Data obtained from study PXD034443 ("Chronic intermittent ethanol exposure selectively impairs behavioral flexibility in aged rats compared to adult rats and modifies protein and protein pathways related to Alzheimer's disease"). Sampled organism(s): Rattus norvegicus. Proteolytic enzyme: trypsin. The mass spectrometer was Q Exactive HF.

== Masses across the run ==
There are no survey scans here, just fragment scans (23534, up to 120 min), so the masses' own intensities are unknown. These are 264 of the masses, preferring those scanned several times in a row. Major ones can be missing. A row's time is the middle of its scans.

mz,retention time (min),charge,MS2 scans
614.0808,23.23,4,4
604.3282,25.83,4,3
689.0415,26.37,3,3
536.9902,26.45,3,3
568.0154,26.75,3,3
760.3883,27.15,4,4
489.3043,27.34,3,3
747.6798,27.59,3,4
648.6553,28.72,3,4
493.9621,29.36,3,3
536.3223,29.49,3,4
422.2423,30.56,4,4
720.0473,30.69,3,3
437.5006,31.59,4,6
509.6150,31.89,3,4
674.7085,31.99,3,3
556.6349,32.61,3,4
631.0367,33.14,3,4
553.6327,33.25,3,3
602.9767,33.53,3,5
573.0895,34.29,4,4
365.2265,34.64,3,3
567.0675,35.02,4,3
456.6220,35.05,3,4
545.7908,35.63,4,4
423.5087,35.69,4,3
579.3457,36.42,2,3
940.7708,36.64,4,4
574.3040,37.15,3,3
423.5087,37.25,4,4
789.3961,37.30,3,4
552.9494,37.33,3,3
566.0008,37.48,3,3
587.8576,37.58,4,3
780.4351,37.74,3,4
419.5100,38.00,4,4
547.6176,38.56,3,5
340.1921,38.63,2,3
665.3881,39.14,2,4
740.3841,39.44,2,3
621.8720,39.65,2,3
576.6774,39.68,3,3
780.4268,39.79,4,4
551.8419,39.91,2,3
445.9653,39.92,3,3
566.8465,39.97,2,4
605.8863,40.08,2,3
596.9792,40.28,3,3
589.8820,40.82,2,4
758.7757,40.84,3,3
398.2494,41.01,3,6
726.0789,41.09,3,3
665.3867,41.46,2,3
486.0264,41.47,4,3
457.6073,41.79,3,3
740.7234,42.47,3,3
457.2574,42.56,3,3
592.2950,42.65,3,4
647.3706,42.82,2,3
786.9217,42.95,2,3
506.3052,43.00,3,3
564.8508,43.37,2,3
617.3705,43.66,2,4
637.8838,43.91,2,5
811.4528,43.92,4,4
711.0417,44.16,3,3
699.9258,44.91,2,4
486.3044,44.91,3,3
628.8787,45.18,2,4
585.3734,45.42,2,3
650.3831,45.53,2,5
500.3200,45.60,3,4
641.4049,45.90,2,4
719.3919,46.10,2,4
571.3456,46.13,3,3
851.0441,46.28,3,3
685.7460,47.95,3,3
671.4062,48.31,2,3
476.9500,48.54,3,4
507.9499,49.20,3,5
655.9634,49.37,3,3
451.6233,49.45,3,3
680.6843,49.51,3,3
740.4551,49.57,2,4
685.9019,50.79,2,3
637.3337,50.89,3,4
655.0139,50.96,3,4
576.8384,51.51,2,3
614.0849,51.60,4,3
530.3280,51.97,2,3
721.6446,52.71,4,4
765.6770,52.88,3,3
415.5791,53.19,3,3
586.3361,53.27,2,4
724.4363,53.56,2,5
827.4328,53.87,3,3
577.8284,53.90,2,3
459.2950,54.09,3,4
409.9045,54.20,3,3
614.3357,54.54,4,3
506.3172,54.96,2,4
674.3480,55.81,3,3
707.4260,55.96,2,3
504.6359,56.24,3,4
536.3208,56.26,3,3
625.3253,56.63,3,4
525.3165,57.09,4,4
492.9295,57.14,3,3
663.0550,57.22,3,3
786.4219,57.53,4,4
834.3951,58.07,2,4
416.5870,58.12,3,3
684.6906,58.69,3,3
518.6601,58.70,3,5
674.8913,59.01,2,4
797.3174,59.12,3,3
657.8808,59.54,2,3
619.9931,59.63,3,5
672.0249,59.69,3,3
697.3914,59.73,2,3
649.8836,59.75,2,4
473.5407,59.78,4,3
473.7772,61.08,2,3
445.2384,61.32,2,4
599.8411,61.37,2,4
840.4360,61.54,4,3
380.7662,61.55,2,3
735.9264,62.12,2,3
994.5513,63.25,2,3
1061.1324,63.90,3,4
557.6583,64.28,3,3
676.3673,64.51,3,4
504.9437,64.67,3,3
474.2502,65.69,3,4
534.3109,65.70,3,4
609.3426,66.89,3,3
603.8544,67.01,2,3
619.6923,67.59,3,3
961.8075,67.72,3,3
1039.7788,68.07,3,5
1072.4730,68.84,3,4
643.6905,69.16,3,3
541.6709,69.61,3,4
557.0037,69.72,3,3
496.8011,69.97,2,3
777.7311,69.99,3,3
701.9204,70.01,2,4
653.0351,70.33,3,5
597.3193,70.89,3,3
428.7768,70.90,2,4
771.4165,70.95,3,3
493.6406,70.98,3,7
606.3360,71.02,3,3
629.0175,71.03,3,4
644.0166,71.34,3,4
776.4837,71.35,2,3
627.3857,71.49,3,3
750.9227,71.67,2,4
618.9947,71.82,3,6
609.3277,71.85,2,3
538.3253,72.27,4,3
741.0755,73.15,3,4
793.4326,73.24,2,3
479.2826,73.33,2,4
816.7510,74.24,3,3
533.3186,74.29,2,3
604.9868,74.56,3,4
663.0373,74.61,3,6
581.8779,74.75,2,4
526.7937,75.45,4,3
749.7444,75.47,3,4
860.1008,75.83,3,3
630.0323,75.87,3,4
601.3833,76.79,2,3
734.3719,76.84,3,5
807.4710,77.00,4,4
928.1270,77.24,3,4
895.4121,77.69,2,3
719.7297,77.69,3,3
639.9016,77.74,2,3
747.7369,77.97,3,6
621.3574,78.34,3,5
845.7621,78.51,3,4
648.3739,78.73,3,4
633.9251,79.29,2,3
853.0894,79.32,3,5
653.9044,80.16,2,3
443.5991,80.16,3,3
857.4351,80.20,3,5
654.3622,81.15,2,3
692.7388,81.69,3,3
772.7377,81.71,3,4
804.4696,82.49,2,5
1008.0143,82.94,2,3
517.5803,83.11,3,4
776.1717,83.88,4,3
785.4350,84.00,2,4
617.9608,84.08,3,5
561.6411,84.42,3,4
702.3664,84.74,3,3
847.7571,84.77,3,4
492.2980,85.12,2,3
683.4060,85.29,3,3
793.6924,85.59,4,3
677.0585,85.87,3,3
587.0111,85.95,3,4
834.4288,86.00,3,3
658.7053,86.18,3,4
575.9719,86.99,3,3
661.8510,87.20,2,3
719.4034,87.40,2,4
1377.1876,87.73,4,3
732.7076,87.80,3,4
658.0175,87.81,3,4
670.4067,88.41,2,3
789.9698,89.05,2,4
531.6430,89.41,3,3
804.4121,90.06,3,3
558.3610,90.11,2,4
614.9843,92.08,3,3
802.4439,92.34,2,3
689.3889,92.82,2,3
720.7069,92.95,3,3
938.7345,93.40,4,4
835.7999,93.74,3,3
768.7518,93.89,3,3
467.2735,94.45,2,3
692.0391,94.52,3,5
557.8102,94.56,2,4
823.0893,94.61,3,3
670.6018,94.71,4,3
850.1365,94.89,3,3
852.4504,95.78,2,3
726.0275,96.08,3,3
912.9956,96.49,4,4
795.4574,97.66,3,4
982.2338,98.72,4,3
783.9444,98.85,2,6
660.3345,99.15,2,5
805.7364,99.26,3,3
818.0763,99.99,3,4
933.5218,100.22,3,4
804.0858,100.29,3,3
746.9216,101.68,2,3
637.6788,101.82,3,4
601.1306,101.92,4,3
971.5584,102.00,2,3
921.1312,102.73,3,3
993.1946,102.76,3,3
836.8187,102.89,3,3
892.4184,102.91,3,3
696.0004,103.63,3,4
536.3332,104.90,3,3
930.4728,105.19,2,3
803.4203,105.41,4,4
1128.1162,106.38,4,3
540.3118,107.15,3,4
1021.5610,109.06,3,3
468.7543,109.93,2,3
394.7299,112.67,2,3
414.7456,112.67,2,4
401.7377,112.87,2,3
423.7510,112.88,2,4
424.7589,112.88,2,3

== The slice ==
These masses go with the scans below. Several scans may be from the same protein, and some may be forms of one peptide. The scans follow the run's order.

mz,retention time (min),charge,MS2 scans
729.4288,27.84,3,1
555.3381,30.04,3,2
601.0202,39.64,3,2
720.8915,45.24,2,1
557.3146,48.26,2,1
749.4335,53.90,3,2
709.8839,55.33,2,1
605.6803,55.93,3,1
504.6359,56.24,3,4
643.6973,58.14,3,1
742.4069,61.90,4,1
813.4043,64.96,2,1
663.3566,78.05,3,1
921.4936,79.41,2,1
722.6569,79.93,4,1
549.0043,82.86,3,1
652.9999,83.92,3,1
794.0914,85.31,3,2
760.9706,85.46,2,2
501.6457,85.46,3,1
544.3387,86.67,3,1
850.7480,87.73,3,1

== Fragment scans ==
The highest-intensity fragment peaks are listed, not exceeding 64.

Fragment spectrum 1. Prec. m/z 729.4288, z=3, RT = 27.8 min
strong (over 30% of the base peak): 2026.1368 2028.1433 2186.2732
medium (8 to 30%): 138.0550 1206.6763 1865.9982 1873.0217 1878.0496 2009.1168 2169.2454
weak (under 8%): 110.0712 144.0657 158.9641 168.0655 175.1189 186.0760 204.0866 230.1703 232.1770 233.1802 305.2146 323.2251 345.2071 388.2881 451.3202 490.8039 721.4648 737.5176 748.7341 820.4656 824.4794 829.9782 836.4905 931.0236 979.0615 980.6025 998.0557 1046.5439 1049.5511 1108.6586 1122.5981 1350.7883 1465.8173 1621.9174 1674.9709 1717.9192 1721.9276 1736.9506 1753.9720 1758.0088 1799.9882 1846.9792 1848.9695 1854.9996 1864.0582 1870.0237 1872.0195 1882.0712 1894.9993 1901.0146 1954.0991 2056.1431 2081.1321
First choice: (tmtpro)-K(tmtpro)QDGAIEN(deam)RNK(tmtpro) - very likely
From: Plasma membrane calcium-transporting ATPase 1 (Atp2b1, P11505)
Assigned peaks: 305.21 cleaved tag, 451.32 y1, 490.80 b3(2+), 721.46 y3, 737.52 b1, 836.49 y4, 980.60 b3, 1108.66 b5, 1206.68 y8, 1350.79 b7, 1465.82 b8, 1621.92 b9, 2186.27 precursor

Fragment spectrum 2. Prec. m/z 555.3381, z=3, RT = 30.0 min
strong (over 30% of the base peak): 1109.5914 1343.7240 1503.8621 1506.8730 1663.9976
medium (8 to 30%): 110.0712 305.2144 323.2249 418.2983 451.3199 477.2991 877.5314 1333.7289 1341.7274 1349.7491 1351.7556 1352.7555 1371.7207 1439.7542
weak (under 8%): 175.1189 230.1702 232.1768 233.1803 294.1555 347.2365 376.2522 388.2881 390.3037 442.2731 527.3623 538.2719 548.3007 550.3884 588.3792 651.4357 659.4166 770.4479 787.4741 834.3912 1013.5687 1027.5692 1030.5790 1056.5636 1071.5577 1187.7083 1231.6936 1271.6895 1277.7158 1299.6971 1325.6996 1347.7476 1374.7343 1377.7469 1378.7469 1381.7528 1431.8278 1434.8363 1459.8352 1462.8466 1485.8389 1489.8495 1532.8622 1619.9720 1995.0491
First choice: (tmtpro)-ATPGRPETVK(tmtpro) - very likely
From: APC regulator of WNT signaling pathway 2 (Apc2, A0ABK0LAD0)
Assigned peaks: 305.21 cleaved tag, 376.25 b1, 451.32 y1, 477.30 b2, 550.39 y2, 651.44 y3, 770.45 b5-NH3, 787.47 b5, 877.53 y5, 1013.57 b7, 1187.71 y8, 1664.00 precursor

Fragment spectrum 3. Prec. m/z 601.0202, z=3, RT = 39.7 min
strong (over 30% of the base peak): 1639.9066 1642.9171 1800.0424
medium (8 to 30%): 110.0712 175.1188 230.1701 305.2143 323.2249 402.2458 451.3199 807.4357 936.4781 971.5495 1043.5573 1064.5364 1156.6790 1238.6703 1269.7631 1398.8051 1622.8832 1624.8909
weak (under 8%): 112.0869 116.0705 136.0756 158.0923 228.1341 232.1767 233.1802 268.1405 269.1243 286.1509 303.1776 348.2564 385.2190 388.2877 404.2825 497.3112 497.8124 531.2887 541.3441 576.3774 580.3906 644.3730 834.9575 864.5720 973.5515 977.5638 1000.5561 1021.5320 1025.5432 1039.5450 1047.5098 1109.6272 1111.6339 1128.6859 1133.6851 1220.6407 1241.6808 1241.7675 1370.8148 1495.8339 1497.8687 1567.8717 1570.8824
First choice: (tmtpro)-K(tmtpro)QEYLEVQR - near certain
From: Hepatocyte growth factor-regulated tyrosine kinase substrate (Hgs, Q9JJ50)
Assigned peaks: 112.09 R-NH3 immonium, 136.08 Y immonium, 158.09 y1-NH3, 175.12 y1, 286.15 y2-NH3, 303.18 y2, 305.21 cleaved tag, 385.22 y3-NH3, 402.25 y3, 497.81 b3(2+), 531.29 y4, 644.37 y5, 807.44 y6, 936.48 y7, 1047.51 y8-NH3, 1064.54 y8

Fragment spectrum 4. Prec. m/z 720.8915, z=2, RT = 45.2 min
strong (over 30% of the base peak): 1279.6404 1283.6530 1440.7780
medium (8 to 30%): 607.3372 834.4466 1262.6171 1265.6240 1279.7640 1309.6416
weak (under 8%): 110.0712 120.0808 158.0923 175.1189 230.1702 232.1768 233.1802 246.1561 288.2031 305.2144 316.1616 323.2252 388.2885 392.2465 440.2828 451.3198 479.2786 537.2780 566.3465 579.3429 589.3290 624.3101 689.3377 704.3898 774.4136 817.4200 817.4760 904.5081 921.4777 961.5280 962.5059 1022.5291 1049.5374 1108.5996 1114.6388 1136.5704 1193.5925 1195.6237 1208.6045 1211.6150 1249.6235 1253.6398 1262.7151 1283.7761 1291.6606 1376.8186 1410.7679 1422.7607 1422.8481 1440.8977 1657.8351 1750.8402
First choice: (tmtpro)-SSQPLSGFSAR - near certain
From: Myotubularin related protein 7 (Mtmr7, A0A8I6GGY0)
Assigned peaks: 120.08 F immonium, 158.09 y1-NH3, 175.12 y1, 246.16 y2, 305.21 cleaved tag, 316.16 y3-NH3, 392.25 b1, 479.28 b2, 537.28 y5, 579.34 a3, 589.33 b3-H2O, 607.34 b3, 624.31 y6, 704.39 b4, 817.42 y8-NH3, 817.48 b5, 834.45 y8, 904.51 b6, 961.53 b7, 962.51 y9, 1049.54 y10, 1108.60 b8, 1195.62 b9, 1440.78 precursor

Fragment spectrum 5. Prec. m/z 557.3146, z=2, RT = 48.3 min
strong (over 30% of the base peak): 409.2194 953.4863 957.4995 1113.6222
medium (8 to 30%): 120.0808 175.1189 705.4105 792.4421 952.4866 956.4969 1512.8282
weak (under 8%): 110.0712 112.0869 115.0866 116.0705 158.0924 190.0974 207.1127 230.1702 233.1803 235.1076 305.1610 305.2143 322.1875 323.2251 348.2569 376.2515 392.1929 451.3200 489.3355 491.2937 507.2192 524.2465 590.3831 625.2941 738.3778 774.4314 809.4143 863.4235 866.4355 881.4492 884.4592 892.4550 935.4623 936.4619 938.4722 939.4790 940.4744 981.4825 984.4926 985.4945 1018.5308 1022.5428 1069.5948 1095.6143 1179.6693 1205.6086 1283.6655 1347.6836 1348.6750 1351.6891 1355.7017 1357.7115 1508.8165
First choice: (tmtpro)-ALTDSFR - near certain
From: Sorcin (Sri, A0ABK0LNI2)
Assigned peaks: 112.09 R-NH3 immonium, 120.08 F immonium, 158.09 y1-NH3, 175.12 y1, 305.16 y2-NH3, 305.21 cleaved tag, 322.19 y2, 348.26 a1, 376.25 b1, 392.19 y3-NH3, 409.22 y3, 489.34 b2, 507.22 y4-NH3, 524.25 y4, 590.38 b3, 625.29 y5, 705.41 b4, 738.38 y6, 774.43 b5-H2O, 792.44 b5, 1113.62 precursor

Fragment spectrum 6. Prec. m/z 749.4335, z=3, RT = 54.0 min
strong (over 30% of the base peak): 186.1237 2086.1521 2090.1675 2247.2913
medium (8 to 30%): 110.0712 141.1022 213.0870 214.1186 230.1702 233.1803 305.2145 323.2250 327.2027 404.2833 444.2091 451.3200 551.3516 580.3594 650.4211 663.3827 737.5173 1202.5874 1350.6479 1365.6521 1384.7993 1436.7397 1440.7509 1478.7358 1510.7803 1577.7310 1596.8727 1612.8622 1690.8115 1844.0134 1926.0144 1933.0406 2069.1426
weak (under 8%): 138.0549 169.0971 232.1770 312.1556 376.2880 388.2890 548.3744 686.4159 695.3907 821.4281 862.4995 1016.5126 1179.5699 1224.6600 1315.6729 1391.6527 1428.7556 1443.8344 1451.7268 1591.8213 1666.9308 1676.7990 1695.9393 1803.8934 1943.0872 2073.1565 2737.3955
First choice: (tmtpro)-VFVPDEQK(tmtpro)DEK(tmtpro) - near certain
From: Thyrotroph embryonic factor (Tef, P41224)
Assigned peaks: 305.21 cleaved tag, 376.29 a1, 404.28 b1, 451.32 y1, 551.35 b2, 580.36 y2, 650.42 b3, 695.39 y3, 862.50 b5, 1384.80 y6, 1596.87 y8, 1666.93 b9, 1695.94 y9

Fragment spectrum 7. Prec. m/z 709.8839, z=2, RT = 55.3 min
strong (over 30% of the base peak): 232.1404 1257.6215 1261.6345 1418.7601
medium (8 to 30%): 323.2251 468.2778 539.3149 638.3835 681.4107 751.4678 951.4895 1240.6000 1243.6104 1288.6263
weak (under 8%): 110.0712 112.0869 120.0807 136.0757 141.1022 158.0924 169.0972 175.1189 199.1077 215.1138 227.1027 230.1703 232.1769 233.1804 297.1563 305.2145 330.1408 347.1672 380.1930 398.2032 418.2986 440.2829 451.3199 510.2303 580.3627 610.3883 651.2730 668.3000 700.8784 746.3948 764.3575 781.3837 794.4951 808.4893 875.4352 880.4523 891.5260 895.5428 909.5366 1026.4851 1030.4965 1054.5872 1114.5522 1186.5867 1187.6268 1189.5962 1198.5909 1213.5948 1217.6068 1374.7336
First choice: (tmtpro)-YAVIGTYDGR - near certain
From: WD repeat-containing protein 44 (Wdr44, Q9R037)
Assigned peaks: 112.09 R-NH3 immonium, 136.08 Y immonium, 158.09 y1-NH3, 175.12 y1, 215.11 y2-NH3, 232.14 y2, 305.21 cleaved tag, 330.14 y3-NH3, 347.17 y3, 440.28 a1, 468.28 b1, 510.23 y4, 539.31 b2, 610.39 a3, 638.38 b3, 651.27 y6-NH3, 668.30 y6, 700.88 precursor-H2O(2+), 751.47 b4, 764.36 y7-NH3, 781.38 y7, 808.49 b5, 880.45 y8, 891.53 b6-H2O, 909.54 b6, 951.49 y9, 1054.59 b7-H2O, 1187.63 b8, 1418.76 precursor

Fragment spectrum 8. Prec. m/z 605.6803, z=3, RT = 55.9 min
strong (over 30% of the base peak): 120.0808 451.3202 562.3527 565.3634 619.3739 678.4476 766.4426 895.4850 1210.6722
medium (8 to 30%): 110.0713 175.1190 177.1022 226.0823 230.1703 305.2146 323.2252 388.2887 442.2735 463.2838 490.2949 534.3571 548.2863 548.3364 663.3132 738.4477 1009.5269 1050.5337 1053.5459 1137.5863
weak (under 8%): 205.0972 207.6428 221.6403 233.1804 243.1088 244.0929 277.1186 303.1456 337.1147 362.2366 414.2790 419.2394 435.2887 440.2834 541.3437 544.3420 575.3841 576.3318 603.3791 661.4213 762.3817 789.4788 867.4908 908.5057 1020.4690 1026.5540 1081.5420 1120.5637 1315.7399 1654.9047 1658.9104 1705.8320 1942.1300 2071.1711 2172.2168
First choice: (tmtpro)-GTVGFENQINK(tmtpro) - near certain
From: Glutamate decarboxylase 1 (Gad1, P18088)
Assigned peaks: 120.08 F immonium, 177.10 int GF-CO, 205.10 int GF, 226.08 int EN-H2O, 243.11 int NQ, 244.09 int EN, 277.12 int FE, 305.21 cleaved tag, 362.24 b1, 435.29 a2, 451.32 y1, 463.28 b2, 534.36 a3, 544.34 b3-H2O, 548.34 y2-NH3, 562.35 b3, 565.36 y2, 619.37 b4, 661.42 y3-NH3, 678.45 y3, 738.45 a5, 766.44 b5, 789.48 y4-NH3, 867.49 a6, 895.49 b6, 1009.53 b7, 1120.56 b8-NH3, 1137.59 b8

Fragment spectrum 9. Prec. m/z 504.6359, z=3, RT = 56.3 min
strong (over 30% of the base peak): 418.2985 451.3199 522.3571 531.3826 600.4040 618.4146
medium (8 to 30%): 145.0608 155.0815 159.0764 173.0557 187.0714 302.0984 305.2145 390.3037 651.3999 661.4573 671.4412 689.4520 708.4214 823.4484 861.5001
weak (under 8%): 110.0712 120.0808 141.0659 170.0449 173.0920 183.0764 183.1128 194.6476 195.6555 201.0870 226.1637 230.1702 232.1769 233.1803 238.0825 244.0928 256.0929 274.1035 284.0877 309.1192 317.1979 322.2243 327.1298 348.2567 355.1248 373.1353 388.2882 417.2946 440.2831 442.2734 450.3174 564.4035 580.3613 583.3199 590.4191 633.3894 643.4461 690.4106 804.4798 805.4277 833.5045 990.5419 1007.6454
First choice: (tmtpro)-ILSAN(deam)GEAK(tmtpro) - near certain
From: Plasma membrane calcium-transporting ATPase 1 (Atp2b1, P11505)
Assigned peaks: 141.07 int SA-H2O, 145.06 int N(deam)G-CO, 159.08 int SA, 173.06 int N(deam)G, 173.09 int EA-CO, 183.08 int EA-H2O, 187.07 int AN(deam), 201.09 int EA, 226.16 y1(2+), 244.09 int AN(deam)G, 256.09 int SAN(deam)-H2O, 274.10 int SAN(deam), 284.09 int N(deam)GE-H2O, 302.10 int N(deam)GE, 305.21 cleaved tag, 317.20 y3-H2O(2+), 373.14 int AN(deam)GE, 390.30 a1, 418.30 b1, 451.32 y1, 522.36 y2, 531.38 b2, 590.42 a3, 600.40 b3-H2O, 618.41 b3, 633.39 y3-H2O, 651.40 y3, 661.46 a4, 671.44 b4-H2O, 689.45 b4, 690.41 y4-H2O, 708.42 y4, 804.48 b5, 823.45 y5, 833.50 a6, 861.50 b6, 990.54 b7

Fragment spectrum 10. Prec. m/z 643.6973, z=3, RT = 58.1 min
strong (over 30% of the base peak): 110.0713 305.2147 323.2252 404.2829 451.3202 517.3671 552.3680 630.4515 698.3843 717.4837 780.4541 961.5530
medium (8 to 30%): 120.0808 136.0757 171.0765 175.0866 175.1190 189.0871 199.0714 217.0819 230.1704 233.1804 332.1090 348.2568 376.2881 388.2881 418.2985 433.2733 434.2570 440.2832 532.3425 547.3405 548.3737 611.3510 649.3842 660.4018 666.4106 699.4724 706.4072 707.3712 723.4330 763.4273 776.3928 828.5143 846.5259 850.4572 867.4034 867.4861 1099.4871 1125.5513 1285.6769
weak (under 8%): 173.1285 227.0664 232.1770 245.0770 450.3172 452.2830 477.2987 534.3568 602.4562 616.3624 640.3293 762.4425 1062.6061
First choice: (tmtpro)-VLLSEDTSGGNTK(tmtpro) - near certain
From: Isoform 1 of Natural resistance-associated macrophage protein 2 (Slc11a2, O54902-2)
Assigned peaks: 171.08 int TS-H2O, 189.09 int TS, 199.07 int SE-H2O, 217.08 int SE, 227.07 int ED-H2O, 245.08 int ED, 305.21 cleaved tag, 332.11 int SED, 376.29 a1, 404.28 b1, 451.32 y1, 517.37 b2, 534.36 y2-H2O, 552.37 y2, 602.46 a3, 630.45 b3, 649.38 y3-NH3, 666.41 y3, 699.47 b4-H2O, 706.41 y4-NH3, 717.48 b4, 723.43 y4, 762.44 y5-H2O, 763.43 y5-NH3, 780.45 y5, 828.51 b5-H2O, 846.53 b5, 850.46 y6-NH3, 867.49 y6, 961.55 b6, 1062.61 b7

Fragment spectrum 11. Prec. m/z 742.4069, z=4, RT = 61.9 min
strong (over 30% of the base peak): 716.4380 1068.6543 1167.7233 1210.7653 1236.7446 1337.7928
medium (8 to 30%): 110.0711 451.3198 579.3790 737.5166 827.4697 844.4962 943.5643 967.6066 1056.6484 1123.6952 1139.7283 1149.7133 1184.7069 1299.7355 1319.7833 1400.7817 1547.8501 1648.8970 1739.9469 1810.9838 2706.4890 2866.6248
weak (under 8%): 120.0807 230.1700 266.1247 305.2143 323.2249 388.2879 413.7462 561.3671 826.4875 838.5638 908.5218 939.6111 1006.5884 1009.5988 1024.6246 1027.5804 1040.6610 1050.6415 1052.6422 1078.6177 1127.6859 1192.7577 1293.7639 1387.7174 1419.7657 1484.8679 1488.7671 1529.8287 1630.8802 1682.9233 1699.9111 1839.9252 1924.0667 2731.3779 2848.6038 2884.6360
First choice: (tmtpro)-K(tmtpro)TETVC(triox)TFTDGALVQHQK(tmtpro) - very likely
From: Fatty acid-binding protein 5 (Fabp5, P55053)
Assigned peaks: 110.07 H immonium, 120.08 F immonium, 266.12 int QH, 305.21 cleaved tag, 451.32 y1, 561.37 y2-H2O, 579.38 y2, 716.44 y3, 737.52 b1, 826.49 y4-H2O, 827.47 y4-NH3, 838.56 b2, 844.50 y4, 939.61 a3, 943.56 y5, 967.61 b3, 1040.66 a4, 1050.64 b4-H2O, 1056.65 y6, 1068.65 b4, 1127.69 y7, 1139.73 a5, 1149.71 b5-H2O, 1167.72 b5, 1184.71 y8, 1299.74 y9, 1400.78 y10, 1419.77 b7, 1529.83 y11-H2O, 1547.85 y11, 1630.88 y12-H2O, 1648.90 y12, 1839.93 b11

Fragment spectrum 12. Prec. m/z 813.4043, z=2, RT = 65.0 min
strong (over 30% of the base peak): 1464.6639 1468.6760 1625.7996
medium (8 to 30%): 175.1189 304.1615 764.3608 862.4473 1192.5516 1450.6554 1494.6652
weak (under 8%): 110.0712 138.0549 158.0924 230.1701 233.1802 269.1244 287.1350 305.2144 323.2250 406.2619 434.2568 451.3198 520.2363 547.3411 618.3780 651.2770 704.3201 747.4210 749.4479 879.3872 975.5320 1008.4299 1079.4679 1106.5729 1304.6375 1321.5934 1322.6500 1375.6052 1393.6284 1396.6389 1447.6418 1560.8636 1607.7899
First choice: (tmtpro)-ELAEDIMSEER - near certain
From: Tetratricopeptide repeat domain 19 (Ttc19, A0ABK0LKK9)
Assigned peaks: 158.09 y1-NH3, 175.12 y1, 287.14 y2-NH3, 304.16 y2, 305.21 cleaved tag, 406.26 a1, 434.26 b1, 520.24 y4, 547.34 b2, 618.38 b3, 651.28 y5, 747.42 b4, 764.36 y6, 862.45 b5, 879.39 y7, 975.53 b6, 1008.43 y8, 1079.47 y9, 1106.57 b7, 1192.55 y10, 1304.64 b9-H2O, 1322.65 b9, 1625.80 precursor

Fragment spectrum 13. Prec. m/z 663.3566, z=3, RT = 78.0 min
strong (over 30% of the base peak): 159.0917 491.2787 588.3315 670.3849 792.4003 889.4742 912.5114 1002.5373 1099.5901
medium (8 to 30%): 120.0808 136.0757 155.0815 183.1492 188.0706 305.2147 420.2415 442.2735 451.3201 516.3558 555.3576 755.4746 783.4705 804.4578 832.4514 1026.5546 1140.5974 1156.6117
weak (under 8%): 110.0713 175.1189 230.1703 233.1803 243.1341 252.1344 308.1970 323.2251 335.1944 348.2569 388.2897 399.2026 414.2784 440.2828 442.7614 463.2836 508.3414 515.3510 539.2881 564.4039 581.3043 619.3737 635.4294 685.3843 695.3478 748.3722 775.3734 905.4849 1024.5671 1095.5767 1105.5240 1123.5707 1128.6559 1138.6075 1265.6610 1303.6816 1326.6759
First choice: (tmtpro)-DAPPFGPPIPNGTTFR - near certain
From: Signal-induced proliferation-associated 1 like 3 (Sipa1l3, F1LYG2)
Assigned peaks: 120.08 F immonium, 155.08 int GP, 175.12 y1, 252.13 int GPP, 305.21 cleaved tag, 308.20 int PPI, 399.20 int PPFG, 420.24 b1, 463.28 a2, 491.28 b2, 581.30 y5, 588.33 b3, 685.38 b4, 695.35 y6, 775.37 y7-NH3, 792.40 y7, 804.46 a5, 832.45 b5, 889.47 b6, 905.48 y8, 1002.54 y9, 1099.59 y10, 1138.61 y11-H2O, 1156.61 y11, 1303.68 y12

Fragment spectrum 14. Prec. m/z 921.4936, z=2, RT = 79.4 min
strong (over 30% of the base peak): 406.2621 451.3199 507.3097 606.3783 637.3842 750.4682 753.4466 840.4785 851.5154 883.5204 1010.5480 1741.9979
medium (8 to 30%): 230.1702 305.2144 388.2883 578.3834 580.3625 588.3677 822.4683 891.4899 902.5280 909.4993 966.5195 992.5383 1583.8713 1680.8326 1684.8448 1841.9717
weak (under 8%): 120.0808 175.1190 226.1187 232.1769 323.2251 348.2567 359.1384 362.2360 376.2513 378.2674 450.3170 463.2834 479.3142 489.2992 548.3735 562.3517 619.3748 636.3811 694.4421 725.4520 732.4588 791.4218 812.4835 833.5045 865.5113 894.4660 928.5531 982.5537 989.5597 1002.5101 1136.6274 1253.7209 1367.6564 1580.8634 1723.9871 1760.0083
First choice: (tmtpro)-TTVFSC(triox)TLGEK(tmtpro) - very likely
From: Fatty acid-binding protein 5 (Fabp5, P55053)
Assigned peaks: 120.08 F immonium, 305.21 cleaved tag, 378.27 a1, 406.26 b1, 451.32 y1, 479.31 a2, 489.30 b2-H2O, 507.31 b2, 562.35 y2-H2O, 578.38 a3, 580.36 y2, 588.37 b3-H2O, 606.38 b3, 619.37 y3-H2O, 637.38 y3, 725.45 a4, 732.46 y4-H2O, 750.47 y4, 753.45 b4, 812.48 a5, 822.47 b5-H2O, 833.50 y5-H2O, 840.48 b5, 851.52 y5, 1002.51 y6, 1841.97 precursor

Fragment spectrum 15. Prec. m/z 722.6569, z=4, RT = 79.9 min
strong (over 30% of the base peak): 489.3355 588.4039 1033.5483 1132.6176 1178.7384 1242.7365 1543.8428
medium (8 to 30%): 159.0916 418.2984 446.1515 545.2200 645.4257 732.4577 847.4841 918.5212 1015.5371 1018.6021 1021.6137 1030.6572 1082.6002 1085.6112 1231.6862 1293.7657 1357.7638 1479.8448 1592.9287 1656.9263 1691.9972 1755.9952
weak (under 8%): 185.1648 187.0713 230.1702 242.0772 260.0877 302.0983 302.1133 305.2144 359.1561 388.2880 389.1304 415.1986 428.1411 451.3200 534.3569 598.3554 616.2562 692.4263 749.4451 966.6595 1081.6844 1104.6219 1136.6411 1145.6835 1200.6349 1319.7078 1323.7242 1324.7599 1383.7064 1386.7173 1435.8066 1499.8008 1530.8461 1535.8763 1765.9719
First choice: (tmtpro)-IAVGSDADVVIWDPDK(tmtpro)M(ox)K(tmtpro) - near certain
From: Dihydropyrimidinase-related protein 1 (Crmp1, Q62950)
Assigned peaks: 159.09 W immonium, 187.07 int DA, 242.08 int GSD-H2O, 260.09 int GSD, 302.10 int DAD, 302.11 int WD, 305.21 cleaved tag, 359.16 int VGSD, 389.13 int SDAD, 415.20 int IWD, 418.30 b1, 451.32 y1, 489.34 b2, 534.36 y2-CH4SO, 588.40 b3, 598.36 y2, 645.43 b4, 732.46 b5, 847.48 b6, 918.52 b7, 966.66 y3-CH4SO, 1015.54 b8-H2O, 1030.66 y3, 1033.55 b8, 1081.68 y4-CH4SO, 1104.62 a9, 1132.62 b9, 1145.68 y4, 1178.74 y5-CH4SO, 1231.69 b10, 1242.74 y5, 1293.77 y6-CH4SO, 1357.76 y6, 1479.84 y7-CH4SO, 1530.85 b12, 1543.84 y7, 1592.93 y8-CH4SO, 1656.93 y8, 1692.00 y9-CH4SO, 1756.00 y9

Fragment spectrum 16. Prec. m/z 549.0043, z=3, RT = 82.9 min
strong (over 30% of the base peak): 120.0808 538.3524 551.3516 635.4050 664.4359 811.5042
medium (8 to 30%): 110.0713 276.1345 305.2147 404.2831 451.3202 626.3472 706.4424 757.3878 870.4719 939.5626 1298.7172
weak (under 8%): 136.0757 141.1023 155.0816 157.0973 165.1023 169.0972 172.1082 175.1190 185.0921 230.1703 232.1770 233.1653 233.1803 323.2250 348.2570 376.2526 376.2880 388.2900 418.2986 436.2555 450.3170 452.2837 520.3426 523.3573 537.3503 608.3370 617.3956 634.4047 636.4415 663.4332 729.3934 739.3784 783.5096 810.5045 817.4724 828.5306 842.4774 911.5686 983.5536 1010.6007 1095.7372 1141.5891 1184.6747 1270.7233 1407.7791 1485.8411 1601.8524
First choice: (tmtpro)-VFLFQAPSK(tmtpro) - near certain
From: Pleckstrin and Sec7 domain containing 2 (Psd2, A0ABK0L6K1)
Assigned peaks: 120.08 F immonium, 141.10 int AP-CO, 157.10 int PS-CO, 169.10 int AP, 185.09 int PS, 276.13 int FQ, 305.21 cleaved tag, 376.29 a1, 404.28 b1, 451.32 y1, 520.34 y2-H2O, 523.36 a2, 538.35 y2, 551.35 b2, 617.40 y3-H2O, 635.41 y3, 636.44 a3, 664.44 b3, 706.44 y4, 783.51 a4, 811.50 b4, 817.47 y5-NH3, 911.57 a5, 939.56 b5, 1010.60 b6

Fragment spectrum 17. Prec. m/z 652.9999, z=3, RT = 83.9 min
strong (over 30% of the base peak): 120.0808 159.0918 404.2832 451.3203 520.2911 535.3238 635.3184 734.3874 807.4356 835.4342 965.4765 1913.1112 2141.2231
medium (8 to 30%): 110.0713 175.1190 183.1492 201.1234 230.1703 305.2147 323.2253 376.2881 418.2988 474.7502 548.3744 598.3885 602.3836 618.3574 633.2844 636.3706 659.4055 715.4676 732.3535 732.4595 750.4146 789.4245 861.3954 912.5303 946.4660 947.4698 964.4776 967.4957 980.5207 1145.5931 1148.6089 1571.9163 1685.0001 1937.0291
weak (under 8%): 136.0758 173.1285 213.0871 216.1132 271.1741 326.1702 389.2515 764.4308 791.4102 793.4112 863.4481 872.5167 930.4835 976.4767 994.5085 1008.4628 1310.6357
First choice: (tmtpro)-VMTNGWETVDMTLR - near certain
From: Signal-induced proliferation-associated 1 like 3 (Sipa1l3, F1LYG2)
Assigned peaks: 159.09 W immonium, 173.13 int TV-CO, 175.12 y1, 201.12 int TV, 271.17 y2-NH3, 305.21 cleaved tag, 376.29 a1, 389.25 y3, 404.28 b1, 520.29 y4, 535.32 b2, 618.36 b3-H2O, 635.32 y5, 636.37 b3, 734.39 y6, 750.41 b4, 789.42 b5-H2O, 807.44 b5, 835.43 y7, 946.47 y8-H2O, 964.48 y8

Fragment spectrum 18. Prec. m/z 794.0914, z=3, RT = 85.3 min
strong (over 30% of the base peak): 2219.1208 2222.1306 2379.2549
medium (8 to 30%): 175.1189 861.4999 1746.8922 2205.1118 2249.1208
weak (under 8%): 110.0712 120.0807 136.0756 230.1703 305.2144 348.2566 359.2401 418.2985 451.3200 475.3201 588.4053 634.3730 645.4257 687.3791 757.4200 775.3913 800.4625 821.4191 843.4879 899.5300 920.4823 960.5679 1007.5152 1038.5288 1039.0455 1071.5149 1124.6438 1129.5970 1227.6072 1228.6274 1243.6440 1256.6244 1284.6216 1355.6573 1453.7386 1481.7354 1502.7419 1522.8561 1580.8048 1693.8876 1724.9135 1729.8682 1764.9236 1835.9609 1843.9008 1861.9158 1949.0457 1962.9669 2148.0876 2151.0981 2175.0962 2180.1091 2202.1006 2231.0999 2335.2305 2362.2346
First choice: no confident match

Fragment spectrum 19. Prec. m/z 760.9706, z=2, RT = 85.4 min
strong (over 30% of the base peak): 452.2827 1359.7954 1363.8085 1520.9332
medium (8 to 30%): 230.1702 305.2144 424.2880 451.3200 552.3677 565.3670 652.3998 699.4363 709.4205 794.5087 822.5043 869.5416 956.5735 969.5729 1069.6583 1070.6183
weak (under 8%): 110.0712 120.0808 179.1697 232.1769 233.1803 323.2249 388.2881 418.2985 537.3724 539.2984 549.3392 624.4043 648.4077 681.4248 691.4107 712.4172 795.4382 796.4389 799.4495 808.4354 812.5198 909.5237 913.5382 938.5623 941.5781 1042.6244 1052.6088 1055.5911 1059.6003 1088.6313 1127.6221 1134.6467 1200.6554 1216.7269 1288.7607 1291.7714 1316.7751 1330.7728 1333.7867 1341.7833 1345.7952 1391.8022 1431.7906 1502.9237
First choice: (tmtpro)-FISGIFTK(tmtpro) - near certain
From: Arf-GAP with GTPase, ANK repeat and PH domain-containing protein 2 (Agap2, Q8CGU4)
Assigned peaks: 120.08 F immonium, 305.21 cleaved tag, 424.29 a1, 451.32 y1, 452.28 b1, 537.37 a2, 552.37 y2, 565.37 b2, 624.40 a3, 652.40 b3, 681.42 y3-H2O, 691.41 b4-H2O, 699.44 y3, 709.42 b4, 794.51 y4-H2O, 812.52 y4, 822.50 b5, 869.54 y5, 938.56 y6-H2O, 941.58 a6, 956.57 y6, 969.57 b6, 1042.62 a7, 1052.61 b7-H2O, 1069.66 y7, 1070.62 b7, 1520.93 precursor

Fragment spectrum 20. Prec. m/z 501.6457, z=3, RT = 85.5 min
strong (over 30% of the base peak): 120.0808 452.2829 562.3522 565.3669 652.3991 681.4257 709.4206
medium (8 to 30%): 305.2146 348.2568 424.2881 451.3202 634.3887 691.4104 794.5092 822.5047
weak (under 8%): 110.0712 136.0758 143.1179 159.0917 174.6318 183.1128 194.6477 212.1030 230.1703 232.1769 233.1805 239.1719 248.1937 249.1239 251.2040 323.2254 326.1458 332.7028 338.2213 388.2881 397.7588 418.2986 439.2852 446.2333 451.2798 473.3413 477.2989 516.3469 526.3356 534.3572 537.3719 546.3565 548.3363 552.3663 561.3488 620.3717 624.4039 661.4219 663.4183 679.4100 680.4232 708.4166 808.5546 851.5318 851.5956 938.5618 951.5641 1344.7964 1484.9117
Relative to scan 19, this peptide measures about 18.01 Da lighter. The peaks in common include that scan's b1, b2, b3, b4, b5 and y1. Moved by the same mass: that scan's y2 to 534.36, y3 to 681.43, y4 to 794.51, y5 to 851.53, y6 to 938.56.
First choice: (tmtpro)-FISGIFT(-h2o)K(tmtpro) - very likely
From: Arf-GAP with GTPase, ANK repeat and PH domain-containing protein 2 (Agap2, Q8CGU4)
Assigned peaks: 120.08 F immonium, 305.21 cleaved tag, 332.70 y3-NH3(2+), 397.76 y4(2+), 424.29 a1, 451.32 y1, 452.28 b1, 516.35 y2-H2O, 534.36 y2, 537.37 a2, 565.37 b2, 624.40 a3, 634.39 b3-H2O, 652.40 b3, 663.42 y3-H2O, 681.43 y3, 691.41 b4-H2O, 709.42 b4, 794.51 y4, 822.50 b5, 851.53 y5, 938.56 y6, 951.56 b6-H2O

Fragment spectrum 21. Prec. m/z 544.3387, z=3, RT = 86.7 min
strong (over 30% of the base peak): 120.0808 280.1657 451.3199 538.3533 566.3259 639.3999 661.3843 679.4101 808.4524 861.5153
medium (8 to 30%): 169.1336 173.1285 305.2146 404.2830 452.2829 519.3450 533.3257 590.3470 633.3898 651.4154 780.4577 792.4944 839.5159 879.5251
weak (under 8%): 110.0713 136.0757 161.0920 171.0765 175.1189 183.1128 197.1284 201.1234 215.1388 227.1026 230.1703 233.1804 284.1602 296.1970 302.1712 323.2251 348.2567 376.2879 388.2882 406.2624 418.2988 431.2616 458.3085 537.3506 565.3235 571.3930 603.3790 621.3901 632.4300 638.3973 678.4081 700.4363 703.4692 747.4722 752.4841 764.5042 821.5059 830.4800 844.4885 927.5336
First choice: (tmtpro)-FNLISLTSK(tmtpro) - near certain
From: Signal-induced proliferation-associated 1 like 3 (Sipa1l3, F1LYG2)
Assigned peaks: 120.08 F immonium, 173.13 int IS-CO, 183.11 int IS-H2O, 197.13 int LT-H2O, 201.12 int IS, 215.14 int LT, 284.16 int SLT-H2O, 302.17 int SLT, 305.21 cleaved tag, 451.32 y1, 452.28 b1, 538.35 y2, 566.33 b2, 621.39 y3-H2O, 639.40 y3, 651.42 a3, 679.41 b3, 752.48 y4, 764.50 a4, 792.49 b4, 821.51 y5-H2O, 839.52 y5, 861.52 b5-H2O, 879.53 b5

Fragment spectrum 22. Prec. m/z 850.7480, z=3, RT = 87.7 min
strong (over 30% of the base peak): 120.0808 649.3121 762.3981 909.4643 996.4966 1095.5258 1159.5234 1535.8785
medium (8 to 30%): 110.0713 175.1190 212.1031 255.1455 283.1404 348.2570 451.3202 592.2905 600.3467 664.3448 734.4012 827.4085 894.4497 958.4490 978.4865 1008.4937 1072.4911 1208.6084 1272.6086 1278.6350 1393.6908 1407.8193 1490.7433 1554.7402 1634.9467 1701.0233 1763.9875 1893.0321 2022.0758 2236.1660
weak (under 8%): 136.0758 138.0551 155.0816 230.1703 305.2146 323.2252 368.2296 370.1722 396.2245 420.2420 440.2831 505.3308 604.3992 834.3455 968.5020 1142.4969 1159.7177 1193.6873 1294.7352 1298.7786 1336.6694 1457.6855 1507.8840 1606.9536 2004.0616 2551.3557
First choice: (tmtpro)-DGDGIFSPGGAISNMYSIM(ox)AAR - near certain
From: Glutamate decarboxylase 1 (Gad1, P18088)
Assigned peaks: 120.08 F immonium, 136.08 Y immonium, 155.08 int PG, 175.12 y1, 212.10 int PGG, 283.14 int PGGA, 305.21 cleaved tag, 396.22 int PGGAI, 420.24 b1, 592.29 b3, 600.35 y6-CH4SO, 649.31 b4, 664.34 y6, 734.40 a5, 762.40 b5, 827.41 y7, 894.45 y8-CH4SO, 909.46 b6, 958.45 y8, 968.50 a7, 978.49 b7-H2O, 996.50 b7, 1008.49 y9-CH4SO, 1072.49 y9, 1095.53 y10-CH4SO, 1142.50 y10-NH3, 1159.52 y10, 1208.61 y11-CH4SO, 1272.61 y11, 1278.64 b11, 1336.67 y13-CH4SO, 1393.69 y14-CH4SO, 1457.69 y14, 1490.74 y15-CH4SO, 1554.74 y15

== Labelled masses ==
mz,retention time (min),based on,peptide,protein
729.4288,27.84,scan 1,(tmtpro)-K(tmtpro)QDGAIEN(deam)RNK(tmtpro),Atp2b1
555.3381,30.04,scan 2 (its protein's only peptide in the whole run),(tmtpro)-ATPGRPETVK(tmtpro),Apc2 (rests on one peptide)
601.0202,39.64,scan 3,(tmtpro)-K(tmtpro)QEYLEVQR,Hgs
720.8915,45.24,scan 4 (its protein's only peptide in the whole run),(tmtpro)-SSQPLSGFSAR,Mtmr7 (rests on one peptide)
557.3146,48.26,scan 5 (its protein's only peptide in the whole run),(tmtpro)-ALTDSFR,Sri (rests on one peptide)
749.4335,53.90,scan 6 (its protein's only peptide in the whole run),(tmtpro)-VFVPDEQK(tmtpro)DEK(tmtpro),Tef (rests on one peptide)
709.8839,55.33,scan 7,(tmtpro)-YAVIGTYDGR,Wdr44
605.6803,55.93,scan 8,(tmtpro)-GTVGFENQINK(tmtpro),Gad1
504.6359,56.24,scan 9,(tmtpro)-ILSAN(deam)GEAK(tmtpro),Atp2b1
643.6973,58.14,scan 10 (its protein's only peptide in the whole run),(tmtpro)-VLLSEDTSGGNTK(tmtpro),Slc11a2 (rests on one peptide)
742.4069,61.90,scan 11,(tmtpro)-K(tmtpro)TETVC(triox)TFTDGALVQHQK(tmtpro),Fabp5
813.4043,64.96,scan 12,(tmtpro)-ELAEDIMSEER,Ttc19
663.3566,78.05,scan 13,(tmtpro)-DAPPFGPPIPNGTTFR,Sipa1l3
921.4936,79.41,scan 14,(tmtpro)-TTVFSC(triox)TLGEK(tmtpro),Fabp5
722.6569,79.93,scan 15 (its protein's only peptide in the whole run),(tmtpro)-IAVGSDADVVIWDPDK(tmtpro)M(ox)K(tmtpro),Crmp1 (rests on one peptide)
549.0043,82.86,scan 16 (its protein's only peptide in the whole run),(tmtpro)-VFLFQAPSK(tmtpro),Psd2 (rests on one peptide)
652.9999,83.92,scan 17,(tmtpro)-VMTNGWETVDMTLR,Sipa1l3
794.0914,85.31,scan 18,unassigned,-
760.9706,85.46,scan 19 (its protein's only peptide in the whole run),(tmtpro)-FISGIFTK(tmtpro),Agap2 (rests on one peptide)
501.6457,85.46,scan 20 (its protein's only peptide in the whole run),(tmtpro)-FISGIFT(-h2o)K(tmtpro),Agap2 (rests on one peptide)
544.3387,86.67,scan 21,(tmtpro)-FNLISLTSK(tmtpro),Sipa1l3
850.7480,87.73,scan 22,(tmtpro)-DGDGIFSPGGAISNMYSIM(ox)AAR,Gad1

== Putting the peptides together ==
- Scans 1 and 9: 2 peptides of Plasma membrane calcium-transporting ATPase 1 (Atp2b1, P11505). These scans cover residues 312-322 and 614-622 of its 1220 residues.
- Scans 8 and 22: 2 peptides of Glutamate decarboxylase 1 (Gad1, P18088). These scans cover residues 242-263 and 471-481 of its 593 residues.
- Scans 11 and 14: 2 peptides of Fatty acid-binding protein 5 (Fabp5, P55053). These scans cover residues 62-72 and 82-99 of its 135 residues.
- Scans 13, 17 and 21: 3 peptides of Signal-induced proliferation-associated 1 like 3 (Sipa1l3, F1LYG2). These scans cover residues 766-781, 838-846 and 951-964 of its 1776 residues.